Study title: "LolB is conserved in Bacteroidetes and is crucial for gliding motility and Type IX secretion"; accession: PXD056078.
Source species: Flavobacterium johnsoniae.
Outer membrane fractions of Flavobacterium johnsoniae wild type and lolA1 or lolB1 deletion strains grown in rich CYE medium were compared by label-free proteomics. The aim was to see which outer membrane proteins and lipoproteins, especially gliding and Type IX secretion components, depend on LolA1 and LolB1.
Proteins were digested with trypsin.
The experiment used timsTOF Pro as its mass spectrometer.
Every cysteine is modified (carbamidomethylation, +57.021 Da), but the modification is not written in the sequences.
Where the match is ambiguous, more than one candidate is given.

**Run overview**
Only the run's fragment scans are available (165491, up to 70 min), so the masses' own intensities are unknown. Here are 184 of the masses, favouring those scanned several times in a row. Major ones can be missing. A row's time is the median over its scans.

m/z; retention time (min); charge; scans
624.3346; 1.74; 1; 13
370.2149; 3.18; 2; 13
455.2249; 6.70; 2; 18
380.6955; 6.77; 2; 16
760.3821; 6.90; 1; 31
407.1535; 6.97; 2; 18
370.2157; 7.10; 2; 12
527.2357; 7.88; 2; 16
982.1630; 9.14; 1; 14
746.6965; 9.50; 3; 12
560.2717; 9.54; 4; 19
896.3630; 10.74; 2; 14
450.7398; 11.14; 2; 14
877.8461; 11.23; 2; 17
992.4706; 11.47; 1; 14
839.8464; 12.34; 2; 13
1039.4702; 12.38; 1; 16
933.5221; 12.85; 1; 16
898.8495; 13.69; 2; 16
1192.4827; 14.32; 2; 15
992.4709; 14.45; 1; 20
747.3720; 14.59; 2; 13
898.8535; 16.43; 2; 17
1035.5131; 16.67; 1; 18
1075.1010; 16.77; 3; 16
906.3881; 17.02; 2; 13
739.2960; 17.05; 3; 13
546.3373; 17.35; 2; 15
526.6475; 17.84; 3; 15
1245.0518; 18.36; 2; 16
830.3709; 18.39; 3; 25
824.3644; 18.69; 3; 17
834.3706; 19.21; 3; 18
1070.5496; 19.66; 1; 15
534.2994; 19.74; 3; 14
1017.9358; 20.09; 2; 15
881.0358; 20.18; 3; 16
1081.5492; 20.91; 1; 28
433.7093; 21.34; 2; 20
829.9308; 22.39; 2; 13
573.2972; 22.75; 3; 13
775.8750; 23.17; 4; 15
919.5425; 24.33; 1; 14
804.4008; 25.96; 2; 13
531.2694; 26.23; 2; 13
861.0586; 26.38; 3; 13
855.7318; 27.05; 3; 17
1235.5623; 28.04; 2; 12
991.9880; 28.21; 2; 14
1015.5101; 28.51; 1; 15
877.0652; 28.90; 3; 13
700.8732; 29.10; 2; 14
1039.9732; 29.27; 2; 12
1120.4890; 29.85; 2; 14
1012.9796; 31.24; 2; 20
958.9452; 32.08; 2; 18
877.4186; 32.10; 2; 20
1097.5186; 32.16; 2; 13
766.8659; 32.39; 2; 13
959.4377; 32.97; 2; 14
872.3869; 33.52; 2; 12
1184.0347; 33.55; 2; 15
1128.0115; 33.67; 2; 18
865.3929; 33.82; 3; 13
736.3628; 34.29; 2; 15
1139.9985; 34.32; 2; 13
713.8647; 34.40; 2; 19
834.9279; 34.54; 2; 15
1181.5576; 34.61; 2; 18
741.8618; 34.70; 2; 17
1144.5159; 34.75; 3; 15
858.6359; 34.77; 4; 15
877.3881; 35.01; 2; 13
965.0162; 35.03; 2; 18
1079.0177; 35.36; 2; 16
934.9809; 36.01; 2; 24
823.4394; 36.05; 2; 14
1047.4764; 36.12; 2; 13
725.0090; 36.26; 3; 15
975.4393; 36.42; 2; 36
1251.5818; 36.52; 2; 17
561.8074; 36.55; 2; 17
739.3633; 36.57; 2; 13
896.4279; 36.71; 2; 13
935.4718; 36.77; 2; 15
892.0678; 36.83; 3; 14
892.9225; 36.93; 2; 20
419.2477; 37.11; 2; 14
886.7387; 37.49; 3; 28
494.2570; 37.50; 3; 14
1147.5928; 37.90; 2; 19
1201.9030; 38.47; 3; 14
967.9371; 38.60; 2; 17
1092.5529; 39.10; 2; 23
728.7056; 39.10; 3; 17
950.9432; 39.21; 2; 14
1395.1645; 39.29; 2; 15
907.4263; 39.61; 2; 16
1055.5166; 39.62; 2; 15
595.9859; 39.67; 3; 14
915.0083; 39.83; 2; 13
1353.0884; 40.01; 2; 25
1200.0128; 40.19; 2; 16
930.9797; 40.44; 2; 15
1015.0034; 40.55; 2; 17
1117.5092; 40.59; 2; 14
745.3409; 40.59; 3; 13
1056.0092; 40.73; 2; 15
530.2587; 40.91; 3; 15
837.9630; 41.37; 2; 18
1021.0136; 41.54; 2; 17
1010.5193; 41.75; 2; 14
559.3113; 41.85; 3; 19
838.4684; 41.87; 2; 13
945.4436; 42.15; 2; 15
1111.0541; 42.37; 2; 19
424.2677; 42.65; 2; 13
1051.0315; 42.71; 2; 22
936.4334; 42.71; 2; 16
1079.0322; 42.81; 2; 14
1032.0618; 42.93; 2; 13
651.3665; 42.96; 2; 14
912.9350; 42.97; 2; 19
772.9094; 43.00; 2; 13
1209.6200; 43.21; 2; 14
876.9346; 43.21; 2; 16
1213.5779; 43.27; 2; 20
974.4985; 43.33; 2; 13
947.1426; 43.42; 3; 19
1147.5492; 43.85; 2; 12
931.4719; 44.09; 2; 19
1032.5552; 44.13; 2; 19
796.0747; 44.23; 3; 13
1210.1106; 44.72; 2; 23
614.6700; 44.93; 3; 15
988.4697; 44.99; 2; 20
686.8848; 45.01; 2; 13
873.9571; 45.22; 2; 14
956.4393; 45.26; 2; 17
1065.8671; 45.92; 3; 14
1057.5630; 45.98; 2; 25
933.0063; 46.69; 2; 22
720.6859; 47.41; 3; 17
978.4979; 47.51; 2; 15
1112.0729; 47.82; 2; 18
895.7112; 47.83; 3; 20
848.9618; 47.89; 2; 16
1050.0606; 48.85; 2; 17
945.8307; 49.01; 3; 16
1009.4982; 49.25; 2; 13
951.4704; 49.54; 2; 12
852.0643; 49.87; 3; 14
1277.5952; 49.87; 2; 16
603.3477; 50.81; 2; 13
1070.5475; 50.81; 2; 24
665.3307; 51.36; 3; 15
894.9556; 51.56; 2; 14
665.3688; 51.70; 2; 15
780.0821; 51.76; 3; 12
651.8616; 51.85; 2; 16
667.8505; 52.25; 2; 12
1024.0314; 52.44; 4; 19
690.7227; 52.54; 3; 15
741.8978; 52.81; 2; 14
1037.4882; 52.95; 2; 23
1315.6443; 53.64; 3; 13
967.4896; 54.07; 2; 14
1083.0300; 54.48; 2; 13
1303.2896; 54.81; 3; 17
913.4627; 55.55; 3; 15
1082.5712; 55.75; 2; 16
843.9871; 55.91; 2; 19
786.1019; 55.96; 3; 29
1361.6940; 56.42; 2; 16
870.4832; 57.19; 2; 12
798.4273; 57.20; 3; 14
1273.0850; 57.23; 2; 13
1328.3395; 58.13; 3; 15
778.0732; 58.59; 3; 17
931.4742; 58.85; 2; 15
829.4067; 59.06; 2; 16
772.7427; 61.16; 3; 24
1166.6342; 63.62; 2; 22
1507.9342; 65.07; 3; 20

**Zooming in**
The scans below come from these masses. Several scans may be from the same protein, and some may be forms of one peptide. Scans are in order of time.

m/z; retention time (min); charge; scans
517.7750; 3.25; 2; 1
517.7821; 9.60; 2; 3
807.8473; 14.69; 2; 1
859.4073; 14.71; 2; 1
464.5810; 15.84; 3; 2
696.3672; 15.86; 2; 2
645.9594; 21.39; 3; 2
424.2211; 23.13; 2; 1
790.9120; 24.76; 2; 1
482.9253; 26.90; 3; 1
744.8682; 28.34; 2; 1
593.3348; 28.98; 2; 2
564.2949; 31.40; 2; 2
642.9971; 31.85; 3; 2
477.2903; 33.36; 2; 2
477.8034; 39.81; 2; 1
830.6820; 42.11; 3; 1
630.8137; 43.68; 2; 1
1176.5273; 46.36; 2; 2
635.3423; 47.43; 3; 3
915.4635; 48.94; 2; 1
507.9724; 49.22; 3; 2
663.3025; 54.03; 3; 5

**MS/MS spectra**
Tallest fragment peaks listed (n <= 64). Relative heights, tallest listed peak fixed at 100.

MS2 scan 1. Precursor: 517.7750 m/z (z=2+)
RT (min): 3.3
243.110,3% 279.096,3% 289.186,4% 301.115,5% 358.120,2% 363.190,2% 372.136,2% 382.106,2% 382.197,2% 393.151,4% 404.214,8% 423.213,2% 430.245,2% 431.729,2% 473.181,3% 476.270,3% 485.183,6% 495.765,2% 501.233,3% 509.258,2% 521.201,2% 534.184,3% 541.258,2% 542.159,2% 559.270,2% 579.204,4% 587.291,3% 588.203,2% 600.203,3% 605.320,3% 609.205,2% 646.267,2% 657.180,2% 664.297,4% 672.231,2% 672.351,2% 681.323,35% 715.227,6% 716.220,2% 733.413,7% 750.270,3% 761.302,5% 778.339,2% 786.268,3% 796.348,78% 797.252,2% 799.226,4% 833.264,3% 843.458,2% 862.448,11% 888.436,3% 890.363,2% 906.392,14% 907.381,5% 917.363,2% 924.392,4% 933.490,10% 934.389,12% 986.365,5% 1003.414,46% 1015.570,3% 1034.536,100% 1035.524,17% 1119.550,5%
Assignment: TAEKEISEK
Confidence: highly likely, 90%
Protein: Caldesmon (Fjoh_4622, A5FB05)
Ions assigned: y3 363.190; y7-NH3(2+) 423.213; y7(2+) 431.729; y4 476.270; prec-NH3(2+) 509.258; b5-H2O 541.258; b5 559.270; y5 605.320; b6 672.351; y6 733.413; y7 862.448; b8 888.436; y8 933.490; prec 1034.536

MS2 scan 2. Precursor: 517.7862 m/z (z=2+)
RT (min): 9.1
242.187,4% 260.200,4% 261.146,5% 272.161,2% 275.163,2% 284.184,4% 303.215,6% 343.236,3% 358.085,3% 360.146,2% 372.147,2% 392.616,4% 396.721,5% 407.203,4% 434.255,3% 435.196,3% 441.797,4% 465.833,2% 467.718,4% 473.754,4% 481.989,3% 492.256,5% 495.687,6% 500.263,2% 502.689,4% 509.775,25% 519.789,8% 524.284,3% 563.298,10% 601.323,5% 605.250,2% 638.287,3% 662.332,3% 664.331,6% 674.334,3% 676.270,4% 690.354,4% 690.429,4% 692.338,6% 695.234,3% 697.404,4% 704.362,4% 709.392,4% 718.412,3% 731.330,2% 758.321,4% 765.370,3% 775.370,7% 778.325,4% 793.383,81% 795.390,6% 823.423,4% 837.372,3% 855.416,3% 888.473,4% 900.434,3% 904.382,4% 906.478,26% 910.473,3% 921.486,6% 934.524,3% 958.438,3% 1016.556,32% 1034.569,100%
Assignment: KLTEEMKR
Confidence: almost certain, 99%
Protein: Caldesmon (Fjoh_4622, A5FB05)
Ions assigned: b2 242.187; y2 303.215; b3 343.236; y3 434.255; y4 563.298; b5 601.323; y5-H2O 674.334; y5 692.338; y6-H2O 775.370; y6 793.383; y7-H2O 888.473; y7 906.478; prec 1034.569

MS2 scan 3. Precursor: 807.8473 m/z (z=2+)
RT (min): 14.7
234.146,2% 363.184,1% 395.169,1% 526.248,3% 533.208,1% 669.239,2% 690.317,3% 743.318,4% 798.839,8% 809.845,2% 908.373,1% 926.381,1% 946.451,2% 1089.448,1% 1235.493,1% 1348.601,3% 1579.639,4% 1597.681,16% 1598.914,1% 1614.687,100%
Assignment: EHQNCGSIYYESK
Confidence: almost certain, 99%
Protein: Caldesmon (Fjoh_4622, A5FB05)
Ions assigned: y2 234.146; y3 363.184; b3 395.169; y4 526.248; b5 669.239; y12(2+) 743.318; prec-H2O(2+) 798.839; b8-H2O 908.373; b8 926.381; y8 946.451; b9 1089.448; b10-NH3 1235.493; y11 1348.601; prec 1614.687

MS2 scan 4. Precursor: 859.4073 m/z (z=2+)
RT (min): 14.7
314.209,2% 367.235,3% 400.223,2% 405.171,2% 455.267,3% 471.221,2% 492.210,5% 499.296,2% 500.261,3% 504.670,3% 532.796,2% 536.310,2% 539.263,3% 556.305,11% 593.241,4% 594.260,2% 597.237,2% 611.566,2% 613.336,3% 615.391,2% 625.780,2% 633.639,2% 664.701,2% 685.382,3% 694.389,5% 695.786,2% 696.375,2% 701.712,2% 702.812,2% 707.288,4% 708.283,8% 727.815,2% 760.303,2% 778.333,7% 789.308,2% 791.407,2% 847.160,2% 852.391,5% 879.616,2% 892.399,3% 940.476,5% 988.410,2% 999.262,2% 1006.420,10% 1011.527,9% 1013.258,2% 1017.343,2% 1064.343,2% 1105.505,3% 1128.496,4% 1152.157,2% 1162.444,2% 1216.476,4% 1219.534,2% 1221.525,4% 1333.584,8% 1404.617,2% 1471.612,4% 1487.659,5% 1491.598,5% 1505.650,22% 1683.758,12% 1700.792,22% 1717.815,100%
Assignment: IVTANGGVNNANTSDDR
Confidence: almost certain, 99%
Protein: Predicted Zn-dependent peptidase (SAMN05444388_101390, A0A1M6R2U3)
Ions assigned: b3 314.209; b4-H2O 367.235; y3 405.171; y4 492.210; b5 499.296; b6 556.305; y5 593.241; b7 613.336; b8-H2O 694.389; y14(2+) 702.812; y6 707.288; y7 778.333; b10 940.476; y9-H2O 988.410; y9 1006.420; b11 1011.527; y10 1105.505; y12 1219.534; y13 1333.584; y14 1404.617; y15-H2O 1487.659; y15 1505.650; prec 1717.815

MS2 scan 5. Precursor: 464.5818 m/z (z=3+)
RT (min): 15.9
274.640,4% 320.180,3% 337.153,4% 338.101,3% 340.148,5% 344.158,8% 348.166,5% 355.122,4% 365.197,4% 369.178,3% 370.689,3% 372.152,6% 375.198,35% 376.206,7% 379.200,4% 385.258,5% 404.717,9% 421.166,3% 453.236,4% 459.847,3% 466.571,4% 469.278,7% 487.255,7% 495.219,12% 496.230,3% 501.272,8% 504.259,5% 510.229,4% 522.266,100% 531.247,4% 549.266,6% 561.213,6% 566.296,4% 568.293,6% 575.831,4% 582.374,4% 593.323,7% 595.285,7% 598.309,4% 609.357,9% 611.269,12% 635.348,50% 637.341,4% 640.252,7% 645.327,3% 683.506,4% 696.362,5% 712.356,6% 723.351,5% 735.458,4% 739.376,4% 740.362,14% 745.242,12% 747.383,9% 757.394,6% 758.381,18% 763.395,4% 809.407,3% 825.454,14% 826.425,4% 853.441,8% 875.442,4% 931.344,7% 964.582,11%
Assignment: KKQENELFAER
Confidence: highly likely, 90%
Protein: Caldesmon (Fjoh_4622, A5FB05)
Ions assigned: b6-NH3(2+) 370.689; internal QEN 372.152; y3 375.198; b6(2+) 379.200; b3 385.258; y4-H2O 504.259; y4 522.266; y5 635.348; b6-H2O 739.376; b6-NH3 740.362; b6 757.394; b7-NH3 853.441

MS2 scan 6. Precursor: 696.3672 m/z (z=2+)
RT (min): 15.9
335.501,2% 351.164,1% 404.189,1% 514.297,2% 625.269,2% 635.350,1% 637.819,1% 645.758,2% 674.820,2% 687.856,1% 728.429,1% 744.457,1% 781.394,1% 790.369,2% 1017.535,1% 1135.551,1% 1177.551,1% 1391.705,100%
Assignment: KKQENELFAER
Confidence: highly likely, 90%
Protein: Caldesmon (Fjoh_4622, A5FB05)
Ions assigned: b4 514.297; y5 635.350; prec-NH3(2+) 687.856; b8 1017.535; y9 1135.551

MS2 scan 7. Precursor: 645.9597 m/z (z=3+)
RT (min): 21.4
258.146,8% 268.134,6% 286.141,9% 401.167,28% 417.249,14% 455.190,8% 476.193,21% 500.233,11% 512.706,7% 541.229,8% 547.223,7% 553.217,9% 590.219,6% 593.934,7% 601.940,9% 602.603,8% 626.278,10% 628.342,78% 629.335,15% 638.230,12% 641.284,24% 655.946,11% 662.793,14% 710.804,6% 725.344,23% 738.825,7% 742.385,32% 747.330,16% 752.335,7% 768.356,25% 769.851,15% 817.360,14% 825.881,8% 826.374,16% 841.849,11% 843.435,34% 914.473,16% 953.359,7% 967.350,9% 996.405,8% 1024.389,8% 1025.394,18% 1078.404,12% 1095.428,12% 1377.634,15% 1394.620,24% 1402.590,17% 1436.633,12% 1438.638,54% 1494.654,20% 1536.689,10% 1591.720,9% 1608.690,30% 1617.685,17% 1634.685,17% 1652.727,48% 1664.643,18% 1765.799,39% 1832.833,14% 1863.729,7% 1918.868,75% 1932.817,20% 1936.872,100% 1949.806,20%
Assignment: no reliable match

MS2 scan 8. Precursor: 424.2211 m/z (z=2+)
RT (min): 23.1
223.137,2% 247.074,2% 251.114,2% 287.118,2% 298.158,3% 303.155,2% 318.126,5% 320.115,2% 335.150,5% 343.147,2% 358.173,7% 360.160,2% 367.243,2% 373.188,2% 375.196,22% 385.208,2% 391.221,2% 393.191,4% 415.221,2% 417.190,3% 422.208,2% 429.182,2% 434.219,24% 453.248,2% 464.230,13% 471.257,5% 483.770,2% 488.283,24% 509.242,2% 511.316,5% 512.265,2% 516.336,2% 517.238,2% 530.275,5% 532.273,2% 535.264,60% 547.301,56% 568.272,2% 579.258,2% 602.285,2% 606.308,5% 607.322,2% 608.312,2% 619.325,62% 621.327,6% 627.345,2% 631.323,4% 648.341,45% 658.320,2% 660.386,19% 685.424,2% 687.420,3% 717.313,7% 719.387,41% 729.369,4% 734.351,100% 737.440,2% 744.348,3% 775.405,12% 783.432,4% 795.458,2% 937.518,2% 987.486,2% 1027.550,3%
Assignment: IDMIAER
Confidence: almost certain, 98%
Protein: Starvation-inducible DNA-binding protein (SAMN05444388_102322, A0A1M5J1B0)
Ions assigned: y3-NH3 358.173; b3 360.160; y3 375.196; prec-H2O(2+) 415.221; y4-NH3 471.257; y4 488.283; y5 619.325; y6 734.351

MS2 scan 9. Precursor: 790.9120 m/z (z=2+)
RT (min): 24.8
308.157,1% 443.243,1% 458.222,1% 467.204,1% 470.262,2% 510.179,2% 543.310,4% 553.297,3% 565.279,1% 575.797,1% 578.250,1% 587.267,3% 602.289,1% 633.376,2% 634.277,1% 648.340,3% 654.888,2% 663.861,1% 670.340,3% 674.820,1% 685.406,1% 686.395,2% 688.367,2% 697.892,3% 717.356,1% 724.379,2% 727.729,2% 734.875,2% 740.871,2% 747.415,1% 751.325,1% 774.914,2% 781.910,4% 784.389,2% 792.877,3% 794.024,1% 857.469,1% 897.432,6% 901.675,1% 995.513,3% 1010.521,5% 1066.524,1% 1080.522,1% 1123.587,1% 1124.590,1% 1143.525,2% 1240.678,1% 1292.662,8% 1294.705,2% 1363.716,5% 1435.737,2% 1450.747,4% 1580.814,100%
Assignment: IQTDLISEKDYQK
Confidence: highly likely, 90%
Protein: Predicted Zn-dependent peptidase (SAMN05444388_101390, A0A1M6R2U3)
Ions assigned: b4 458.222; b5-H2O 553.297; y11(2+) 670.340; prec-H2O(2+) 781.910; y7 897.432; y8 1010.521; y9 1123.587; y9 iso1 1124.590; prec 1580.814

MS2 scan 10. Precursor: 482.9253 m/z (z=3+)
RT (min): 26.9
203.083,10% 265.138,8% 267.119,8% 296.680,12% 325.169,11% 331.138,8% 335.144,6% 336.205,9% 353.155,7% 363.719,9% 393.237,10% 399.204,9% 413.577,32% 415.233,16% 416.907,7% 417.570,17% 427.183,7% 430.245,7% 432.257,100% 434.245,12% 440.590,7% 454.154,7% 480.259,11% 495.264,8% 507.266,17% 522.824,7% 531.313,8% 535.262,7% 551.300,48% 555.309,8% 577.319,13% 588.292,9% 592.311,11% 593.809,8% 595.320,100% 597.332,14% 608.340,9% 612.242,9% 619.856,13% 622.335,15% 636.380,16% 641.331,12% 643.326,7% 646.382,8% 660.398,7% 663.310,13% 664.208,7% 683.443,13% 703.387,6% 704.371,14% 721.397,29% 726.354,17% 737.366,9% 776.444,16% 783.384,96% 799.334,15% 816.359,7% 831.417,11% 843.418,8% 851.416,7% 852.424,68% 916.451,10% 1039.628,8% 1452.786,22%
Assignment: VVHNTLGMYGSIR
Confidence: almost certain, 99%
Protein: Caldesmon (Fjoh_4622, A5FB05)
Ions assigned: internal HNT-H2O 335.144; b3 336.205; internal HNT 353.155; y4-NH3 415.233; y4 432.257; b5 551.300; y5-H2O 577.319; y5 595.320; b7-H2O 703.387; b7-NH3 704.371; b7 721.397; y6 726.354; y7 783.384; b8 852.424

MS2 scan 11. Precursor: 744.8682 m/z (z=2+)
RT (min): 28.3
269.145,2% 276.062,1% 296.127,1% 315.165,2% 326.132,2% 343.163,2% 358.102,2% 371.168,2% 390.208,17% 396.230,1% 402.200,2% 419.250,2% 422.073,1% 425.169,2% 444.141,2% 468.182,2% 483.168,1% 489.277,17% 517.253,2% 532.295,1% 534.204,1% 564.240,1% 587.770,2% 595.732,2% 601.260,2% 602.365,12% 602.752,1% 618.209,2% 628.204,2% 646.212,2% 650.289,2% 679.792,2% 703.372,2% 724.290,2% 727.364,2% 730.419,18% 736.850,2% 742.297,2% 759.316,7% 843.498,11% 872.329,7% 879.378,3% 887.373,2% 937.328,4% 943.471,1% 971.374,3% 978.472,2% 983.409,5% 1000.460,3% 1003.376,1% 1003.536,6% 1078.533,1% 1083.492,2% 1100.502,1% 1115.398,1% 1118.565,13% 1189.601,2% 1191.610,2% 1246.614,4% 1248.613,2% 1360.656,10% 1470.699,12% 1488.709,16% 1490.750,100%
Assignment: GANGADCLQIVNTR
Confidence: almost certain, 99%
Protein: Caldesmon (Fjoh_4622, A5FB05)
Ions assigned: internal VNT 315.165; b5 371.168; y3 390.208; b6-H2O 468.182; y4 489.277; y5 602.365; b7-H2O 628.204; y6 730.419; b8-NH3 742.297; b8 759.316; y7 843.498; b9 887.373; b10-NH3 983.409; b10 1000.460; y8 1003.536; y9 1118.565; y10 1189.601; y11 1246.614; y12 1360.656

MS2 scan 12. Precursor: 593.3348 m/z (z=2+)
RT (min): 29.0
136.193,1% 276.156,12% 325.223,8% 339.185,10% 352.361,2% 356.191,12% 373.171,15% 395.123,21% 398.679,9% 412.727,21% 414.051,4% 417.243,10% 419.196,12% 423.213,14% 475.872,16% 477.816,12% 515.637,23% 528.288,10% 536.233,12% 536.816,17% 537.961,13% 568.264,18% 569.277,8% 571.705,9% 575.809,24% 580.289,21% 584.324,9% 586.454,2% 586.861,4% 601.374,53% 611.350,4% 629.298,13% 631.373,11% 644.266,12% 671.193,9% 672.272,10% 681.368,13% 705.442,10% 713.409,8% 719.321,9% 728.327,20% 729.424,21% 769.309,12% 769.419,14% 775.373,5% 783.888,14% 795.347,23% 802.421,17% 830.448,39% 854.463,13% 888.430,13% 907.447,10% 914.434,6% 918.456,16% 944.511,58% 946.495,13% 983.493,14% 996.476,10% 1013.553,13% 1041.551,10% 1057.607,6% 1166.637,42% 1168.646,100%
Assignment: QLNTQLALER
Confidence: almost certain, 99%
Protein: Caldesmon (Fjoh_4622, A5FB05)
Ions assigned: b3 356.191; y3 417.243; b5-NH3 568.264; prec-H2O(2+) 584.324; y5 601.374; b6-NH3 681.368; y6 729.424; b7 769.419; y8 944.511; y9 1057.607

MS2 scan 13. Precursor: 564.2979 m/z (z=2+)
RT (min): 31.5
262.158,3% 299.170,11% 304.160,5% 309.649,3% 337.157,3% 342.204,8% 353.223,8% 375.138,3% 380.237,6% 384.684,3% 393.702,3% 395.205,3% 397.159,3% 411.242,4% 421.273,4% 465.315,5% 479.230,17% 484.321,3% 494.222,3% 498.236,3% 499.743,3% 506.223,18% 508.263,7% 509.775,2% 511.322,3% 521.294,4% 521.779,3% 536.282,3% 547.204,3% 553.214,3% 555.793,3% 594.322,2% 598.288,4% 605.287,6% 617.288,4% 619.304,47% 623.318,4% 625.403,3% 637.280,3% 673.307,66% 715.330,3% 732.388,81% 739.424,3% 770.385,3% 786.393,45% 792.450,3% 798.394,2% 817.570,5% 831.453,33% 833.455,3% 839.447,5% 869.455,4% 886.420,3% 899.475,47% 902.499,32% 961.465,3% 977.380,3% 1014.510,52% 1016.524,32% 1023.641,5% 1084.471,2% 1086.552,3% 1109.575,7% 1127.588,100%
Assignment: IDILGHSMGGK
Confidence: almost certain, 99%
Protein: Pimeloyl-ACP methyl ester carboxylesterase (SAMN05444388_101213, A0A1M5G1D8)
Ions assigned: y7(2+) 337.157; b3 342.204; y8(2+) 393.702; internal LGHS 395.205; y5 479.230; prec-NH3(2+) 555.793; y6-H2O 598.288; y7 673.307; y8 786.393; y9 899.475; y10 1014.510; prec 1127.588

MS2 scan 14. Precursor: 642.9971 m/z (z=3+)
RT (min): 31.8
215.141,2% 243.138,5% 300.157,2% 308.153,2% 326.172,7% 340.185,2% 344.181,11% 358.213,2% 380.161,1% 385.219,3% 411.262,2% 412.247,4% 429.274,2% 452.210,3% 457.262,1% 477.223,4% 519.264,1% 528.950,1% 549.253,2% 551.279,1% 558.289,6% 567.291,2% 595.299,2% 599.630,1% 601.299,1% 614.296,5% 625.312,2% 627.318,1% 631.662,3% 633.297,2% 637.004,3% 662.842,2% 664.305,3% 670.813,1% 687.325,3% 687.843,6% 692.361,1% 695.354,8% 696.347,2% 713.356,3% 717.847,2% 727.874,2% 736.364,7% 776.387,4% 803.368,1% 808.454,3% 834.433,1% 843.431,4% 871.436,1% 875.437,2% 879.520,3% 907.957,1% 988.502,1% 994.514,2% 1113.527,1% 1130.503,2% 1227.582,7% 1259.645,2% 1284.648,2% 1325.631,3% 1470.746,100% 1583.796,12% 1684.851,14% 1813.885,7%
Assignment: LETIPNAGHWLHAENPK
Confidence: almost certain, 99%
Protein: Pimeloyl-ACP methyl ester carboxylesterase (SAMN05444388_101213, A0A1M5G1D8)
Ions assigned: a2 215.141; b2 243.138; b3-H2O 326.172; b3 344.181; y3 358.213; a4 429.274; b4 457.262; internal PNAGH 477.223; b10-H2O(2+) 551.279; y5 558.289; prec-H2O(3+) 637.004; y6 695.354; b14-H2O(2+) 776.387; y15-NH3(2+) 834.433; y8 994.514; y11 1259.645; y13 1470.746; y14 1583.796; y15 1684.851; y16 1813.885

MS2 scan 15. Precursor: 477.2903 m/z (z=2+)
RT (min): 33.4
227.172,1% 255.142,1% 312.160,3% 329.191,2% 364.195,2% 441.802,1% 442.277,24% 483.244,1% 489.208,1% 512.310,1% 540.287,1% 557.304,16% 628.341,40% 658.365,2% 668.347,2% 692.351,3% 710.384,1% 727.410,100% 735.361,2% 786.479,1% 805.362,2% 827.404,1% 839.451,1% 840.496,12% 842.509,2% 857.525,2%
Assignment: LIVADIGPR
Confidence: almost certain, 99%
Protein: Pimeloyl-ACP methyl ester carboxylesterase (SAMN05444388_101213, A0A1M5G1D8)
Ions assigned: b2 227.172; y2-NH3 255.142; y3 329.191; y4 442.277; b5 512.310; y5 557.304; y6 628.341; y7-NH3 710.384; y7 727.410; y8 840.496

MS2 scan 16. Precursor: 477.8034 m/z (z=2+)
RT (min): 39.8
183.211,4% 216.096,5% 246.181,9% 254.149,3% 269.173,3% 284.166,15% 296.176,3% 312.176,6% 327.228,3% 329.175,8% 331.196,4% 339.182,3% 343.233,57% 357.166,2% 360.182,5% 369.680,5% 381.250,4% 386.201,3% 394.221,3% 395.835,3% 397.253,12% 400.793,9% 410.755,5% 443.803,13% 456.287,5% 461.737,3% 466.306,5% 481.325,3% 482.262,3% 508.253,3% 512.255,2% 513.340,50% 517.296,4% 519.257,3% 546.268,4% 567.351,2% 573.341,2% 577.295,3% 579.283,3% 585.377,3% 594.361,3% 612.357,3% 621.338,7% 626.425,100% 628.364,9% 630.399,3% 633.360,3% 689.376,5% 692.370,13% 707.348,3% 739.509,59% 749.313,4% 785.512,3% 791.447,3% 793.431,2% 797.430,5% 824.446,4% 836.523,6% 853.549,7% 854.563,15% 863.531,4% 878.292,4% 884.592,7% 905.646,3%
Assignment: TNILGLPVK
Confidence: almost certain, 99%
Protein: Starvation-inducible DNA-binding protein (SAMN05444388_102322, A0A1M5J1B0)
Ions assigned: b2 216.096; y2 246.181; y3 343.233; internal LGLP 381.250; b5-NH3 482.262; y5 513.340; b6-H2O 594.361; y6 626.425; y7 739.509; y8-NH3 836.523; y8 853.549

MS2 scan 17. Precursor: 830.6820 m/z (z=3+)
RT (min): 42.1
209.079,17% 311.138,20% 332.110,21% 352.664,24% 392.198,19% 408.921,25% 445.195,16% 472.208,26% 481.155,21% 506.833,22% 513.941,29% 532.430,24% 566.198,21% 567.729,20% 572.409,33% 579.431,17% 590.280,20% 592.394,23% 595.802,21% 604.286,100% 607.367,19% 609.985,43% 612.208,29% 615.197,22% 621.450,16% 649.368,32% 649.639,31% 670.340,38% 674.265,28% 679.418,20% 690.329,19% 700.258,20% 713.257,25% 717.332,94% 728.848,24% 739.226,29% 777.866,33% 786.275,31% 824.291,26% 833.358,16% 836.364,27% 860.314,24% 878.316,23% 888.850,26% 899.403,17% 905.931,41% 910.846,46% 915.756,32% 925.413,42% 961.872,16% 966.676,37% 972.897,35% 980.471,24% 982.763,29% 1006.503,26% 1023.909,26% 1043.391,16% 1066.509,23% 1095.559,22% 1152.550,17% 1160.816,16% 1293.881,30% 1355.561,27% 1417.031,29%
Assignment: SDEINDEGTNSMMSDFIAEQEK
Confidence: highly likely, 90%
Protein: Starvation-inducible DNA-binding protein (SAMN05444388_102322, A0A1M5J1B0)
Ions assigned: b3 332.110; b4 445.195; b6 674.265; b7-NH3 786.275; y9 1066.509

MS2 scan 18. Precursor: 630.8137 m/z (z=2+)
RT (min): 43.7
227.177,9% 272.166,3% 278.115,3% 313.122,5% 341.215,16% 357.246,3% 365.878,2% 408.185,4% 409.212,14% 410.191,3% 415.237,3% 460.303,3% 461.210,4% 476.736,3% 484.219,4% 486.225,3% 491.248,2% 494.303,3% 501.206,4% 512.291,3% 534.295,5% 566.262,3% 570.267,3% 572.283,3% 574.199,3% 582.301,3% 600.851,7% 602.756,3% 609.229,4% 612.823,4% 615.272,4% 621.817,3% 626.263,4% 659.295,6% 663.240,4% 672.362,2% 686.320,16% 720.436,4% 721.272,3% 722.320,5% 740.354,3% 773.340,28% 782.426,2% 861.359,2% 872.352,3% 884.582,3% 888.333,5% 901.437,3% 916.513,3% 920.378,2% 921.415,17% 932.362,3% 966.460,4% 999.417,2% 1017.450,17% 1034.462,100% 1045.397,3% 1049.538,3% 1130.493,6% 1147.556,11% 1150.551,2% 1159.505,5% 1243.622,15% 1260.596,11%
Assignment: ILNFSNYFDK
Confidence: almost certain, 99%
Protein: Uncharacterized protein (Fjoh_1785, A5FIZ4)
Ions assigned: b2 227.177; internal NY 278.115; b3 341.215; y3 409.212; y4 572.283; prec-H2O(2+) 621.817; y5 686.320; y6 773.340; y8-NH3 1017.450; y8 1034.462; y9 1147.556

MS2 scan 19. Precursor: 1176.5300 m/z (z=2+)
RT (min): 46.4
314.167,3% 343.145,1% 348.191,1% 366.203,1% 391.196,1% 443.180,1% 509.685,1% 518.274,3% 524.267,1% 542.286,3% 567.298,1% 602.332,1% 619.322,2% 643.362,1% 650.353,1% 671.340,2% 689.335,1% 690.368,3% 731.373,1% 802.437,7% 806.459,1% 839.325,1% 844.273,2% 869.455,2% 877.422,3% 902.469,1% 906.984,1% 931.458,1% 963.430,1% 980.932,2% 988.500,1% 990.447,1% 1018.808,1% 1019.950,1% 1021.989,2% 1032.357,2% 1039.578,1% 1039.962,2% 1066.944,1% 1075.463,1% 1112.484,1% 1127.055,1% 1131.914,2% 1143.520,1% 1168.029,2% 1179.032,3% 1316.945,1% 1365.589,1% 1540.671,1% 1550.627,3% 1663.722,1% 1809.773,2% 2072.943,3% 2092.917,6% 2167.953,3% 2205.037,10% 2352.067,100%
Assignment: ALELDFIEGNDEEEETKELE
Confidence: almost certain, 99%
Protein: Caldesmon (Fjoh_4622, A5FB05)
Ions assigned: b3 314.167; y4 518.274; b5-H2O 524.267; b5 542.286; y5 619.322; b6-H2O 671.340; b7 802.437; y7 877.422; b9 988.500; y17(2+) 1019.950; y18-H2O(2+) 1075.463; prec-NH3(2+) 1168.029; y13 1550.627; y14 1663.722; y18 2167.953; b19 2205.037; prec 2352.067

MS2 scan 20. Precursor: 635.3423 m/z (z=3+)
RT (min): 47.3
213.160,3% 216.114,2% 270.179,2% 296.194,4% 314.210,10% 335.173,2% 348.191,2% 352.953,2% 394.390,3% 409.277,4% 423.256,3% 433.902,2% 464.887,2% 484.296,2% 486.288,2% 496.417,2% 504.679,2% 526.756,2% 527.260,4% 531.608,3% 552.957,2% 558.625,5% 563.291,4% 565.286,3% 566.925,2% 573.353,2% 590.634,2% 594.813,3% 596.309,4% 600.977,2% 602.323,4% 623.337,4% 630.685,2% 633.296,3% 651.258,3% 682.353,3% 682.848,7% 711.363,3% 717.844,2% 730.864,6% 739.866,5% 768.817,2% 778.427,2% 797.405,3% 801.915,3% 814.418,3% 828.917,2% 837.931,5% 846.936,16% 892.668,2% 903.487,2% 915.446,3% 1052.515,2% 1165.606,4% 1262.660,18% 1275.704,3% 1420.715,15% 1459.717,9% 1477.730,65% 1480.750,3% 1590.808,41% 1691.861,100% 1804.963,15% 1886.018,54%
Assignment: VLTIGGTPLHTFEDYIK
Confidence: almost certain, 99%
Protein: Starvation-inducible DNA-binding protein (SAMN05444388_102322, A0A1M5J1B0)
Ions assigned: b2 213.160; b3-H2O 296.194; b3 314.210; b4-H2O 409.277; y3 423.256; b10-H2O(2+) 486.288; y8(2+) 526.756; y16(3+) 602.323; y11(2+) 682.353; y13-NH3(2+) 730.864; y15-NH3(2+) 837.931; y7 915.446; y8 1052.515; y9 1165.606; y10 1262.660; y12 1420.715; y13-H2O 1459.717; y13 1477.730; y14 1590.808; y15 1691.861; y16 1804.963

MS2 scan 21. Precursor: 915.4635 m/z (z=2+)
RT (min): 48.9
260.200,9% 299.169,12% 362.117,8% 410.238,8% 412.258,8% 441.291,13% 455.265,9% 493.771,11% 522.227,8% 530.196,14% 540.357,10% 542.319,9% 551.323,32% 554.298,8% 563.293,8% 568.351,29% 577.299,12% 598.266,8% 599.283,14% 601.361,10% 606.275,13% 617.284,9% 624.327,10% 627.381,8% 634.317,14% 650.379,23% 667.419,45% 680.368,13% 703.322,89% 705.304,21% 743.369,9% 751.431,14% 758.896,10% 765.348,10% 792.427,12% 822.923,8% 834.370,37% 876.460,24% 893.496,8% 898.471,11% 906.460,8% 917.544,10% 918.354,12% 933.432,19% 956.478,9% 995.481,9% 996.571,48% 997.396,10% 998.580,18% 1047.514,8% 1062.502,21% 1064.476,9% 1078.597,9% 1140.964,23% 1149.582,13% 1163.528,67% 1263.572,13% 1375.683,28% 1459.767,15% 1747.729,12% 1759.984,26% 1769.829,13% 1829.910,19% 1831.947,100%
Assignment: ANIGVLVTEVMPNGMER
Confidence: almost certain, 99%
Protein: Caldesmon (Fjoh_4622, A5FB05)
Ions assigned: b3 299.169; b5 455.265; a6 540.357; b6-NH3 551.323; b6 568.351; y5 606.275; b7-NH3 650.379; b7 667.419; y6 703.322; b8-NH3 751.431; y15(2+) 822.923; y7 834.370; prec-H2O(2+) 906.460; y8 933.432; b10 996.571; y10 1163.528; y12 1375.683

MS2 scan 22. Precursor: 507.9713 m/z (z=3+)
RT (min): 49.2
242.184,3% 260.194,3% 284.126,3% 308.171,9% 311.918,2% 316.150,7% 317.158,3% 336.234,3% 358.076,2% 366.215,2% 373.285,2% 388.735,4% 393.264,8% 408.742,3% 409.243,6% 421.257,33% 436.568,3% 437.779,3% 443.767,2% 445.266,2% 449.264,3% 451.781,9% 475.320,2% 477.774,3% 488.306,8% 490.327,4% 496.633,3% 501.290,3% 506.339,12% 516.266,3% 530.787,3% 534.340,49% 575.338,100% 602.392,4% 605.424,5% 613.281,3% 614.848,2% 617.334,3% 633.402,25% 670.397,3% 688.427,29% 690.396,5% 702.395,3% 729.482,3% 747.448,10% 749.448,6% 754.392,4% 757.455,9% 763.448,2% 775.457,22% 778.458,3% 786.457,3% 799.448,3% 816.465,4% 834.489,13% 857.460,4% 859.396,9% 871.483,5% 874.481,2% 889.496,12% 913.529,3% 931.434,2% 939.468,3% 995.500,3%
Assignment: AVHLIVNSLSDLLK
Confidence: almost certain, 99%
Protein: Starvation-inducible DNA-binding protein (SAMN05444388_102322, A0A1M5J1B0)
Ions assigned: y2-H2O 242.184; y2 260.194; b3 308.171; internal LSD 316.150; y3 373.285; b8-H2O(2+) 408.742; b4 421.257; y4 488.306; b5 534.340; y5 575.338; b6 633.402; y6 688.427; b7 747.448; y7-H2O 757.455; y7 775.457; b8-H2O 816.465; b8 834.489; y8-H2O 871.483; y8 889.496

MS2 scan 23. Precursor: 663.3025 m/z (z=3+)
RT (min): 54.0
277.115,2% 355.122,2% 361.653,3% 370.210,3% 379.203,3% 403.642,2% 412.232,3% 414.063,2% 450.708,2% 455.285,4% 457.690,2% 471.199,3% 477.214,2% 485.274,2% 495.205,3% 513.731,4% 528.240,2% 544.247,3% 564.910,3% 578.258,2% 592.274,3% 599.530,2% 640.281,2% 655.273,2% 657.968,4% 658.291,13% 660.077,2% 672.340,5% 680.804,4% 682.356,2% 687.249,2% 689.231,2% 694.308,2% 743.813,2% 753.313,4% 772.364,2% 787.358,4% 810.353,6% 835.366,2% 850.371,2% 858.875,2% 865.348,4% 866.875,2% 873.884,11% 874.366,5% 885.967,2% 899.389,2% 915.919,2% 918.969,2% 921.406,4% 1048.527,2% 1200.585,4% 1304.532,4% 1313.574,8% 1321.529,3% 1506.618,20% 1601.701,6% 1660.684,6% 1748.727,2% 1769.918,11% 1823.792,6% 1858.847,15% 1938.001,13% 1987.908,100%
Assignment: no reliable match

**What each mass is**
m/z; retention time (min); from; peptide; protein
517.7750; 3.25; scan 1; TAEKEISEK; Caldesmon (A5FB05)
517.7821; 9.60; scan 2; KLTEEMKR; Caldesmon (A5FB05)
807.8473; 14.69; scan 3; EHQNCGSIYYESK; Caldesmon (A5FB05)
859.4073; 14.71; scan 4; IVTANGGVNNANTSDDR; Predicted Zn-dependent peptidase (A0A1M6R2U3)
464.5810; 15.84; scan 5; KKQENELFAER; Caldesmon (A5FB05)
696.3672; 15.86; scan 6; KKQENELFAER; Caldesmon (A5FB05)
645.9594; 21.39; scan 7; unknown; -
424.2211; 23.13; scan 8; IDMIAER; Starvation-inducible DNA-binding protein (A0A1M5J1B0)
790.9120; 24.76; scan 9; IQTDLISEKDYQK; Predicted Zn-dependent peptidase (A0A1M6R2U3)
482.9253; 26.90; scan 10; VVHNTLGMYGSIR; Caldesmon (A5FB05)
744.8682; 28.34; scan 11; GANGADCLQIVNTR; Caldesmon (A5FB05)
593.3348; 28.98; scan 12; QLNTQLALER; Caldesmon (A5FB05)
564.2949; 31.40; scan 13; IDILGHSMGGK; Pimeloyl-ACP methyl ester carboxylesterase (A0A1M5G1D8)
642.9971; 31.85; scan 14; LETIPNAGHWLHAENPK; Pimeloyl-ACP methyl ester carboxylesterase (A0A1M5G1D8)
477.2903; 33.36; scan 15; LIVADIGPR; Pimeloyl-ACP methyl ester carboxylesterase (A0A1M5G1D8)
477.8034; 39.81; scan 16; TNILGLPVK; Starvation-inducible DNA-binding protein (A0A1M5J1B0)
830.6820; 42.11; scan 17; SDEINDEGTNSMMSDFIAEQEK; Starvation-inducible DNA-binding protein (A0A1M5J1B0)
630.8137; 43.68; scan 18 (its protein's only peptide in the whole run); ILNFSNYFDK; Uncharacterized protein (A5FIZ4) (rests on one peptide)
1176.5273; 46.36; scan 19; ALELDFIEGNDEEEETKELE; Caldesmon (A5FB05)
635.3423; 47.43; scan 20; VLTIGGTPLHTFEDYIK; Starvation-inducible DNA-binding protein (A0A1M5J1B0)
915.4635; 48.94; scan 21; ANIGVLVTEVMPNGMER; Caldesmon (A5FB05)
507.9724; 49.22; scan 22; AVHLIVNSLSDLLK; Starvation-inducible DNA-binding protein (A0A1M5J1B0)
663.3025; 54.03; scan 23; unknown; -

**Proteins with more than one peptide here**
- Scans 1, 2, 3, 5, 6, 10, 11, 12, 19 and 21: 9 peptides of Caldesmon (Fjoh_4622, A5FB05). These scans cover residues 63-73, 80-88, 146-155, 182-189, 226-252, 274-290, 384-396 and 408-427 of its 427 residues.
- Scans 4 and 9: 2 peptides of Predicted Zn-dependent peptidase (SAMN05444388_101390, A0A1M6R2U3). These scans cover residues 85-101 and 346-358 of its 435 residues.
- Scans 8, 16, 17, 20 and 22: 5 peptides of Starvation-inducible DNA-binding protein (SAMN05444388_102322, A0A1M5J1B0). These scans cover residues 3-11, 64-87, 103-116 and 125-146 of its 159 residues.
- Scans 13, 14 and 15: 3 peptides of Pimeloyl-ACP methyl ester carboxylesterase (SAMN05444388_101213, A0A1M5G1D8). These scans cover residues 78-88, 104-112 and 226-242 of its 254 residues.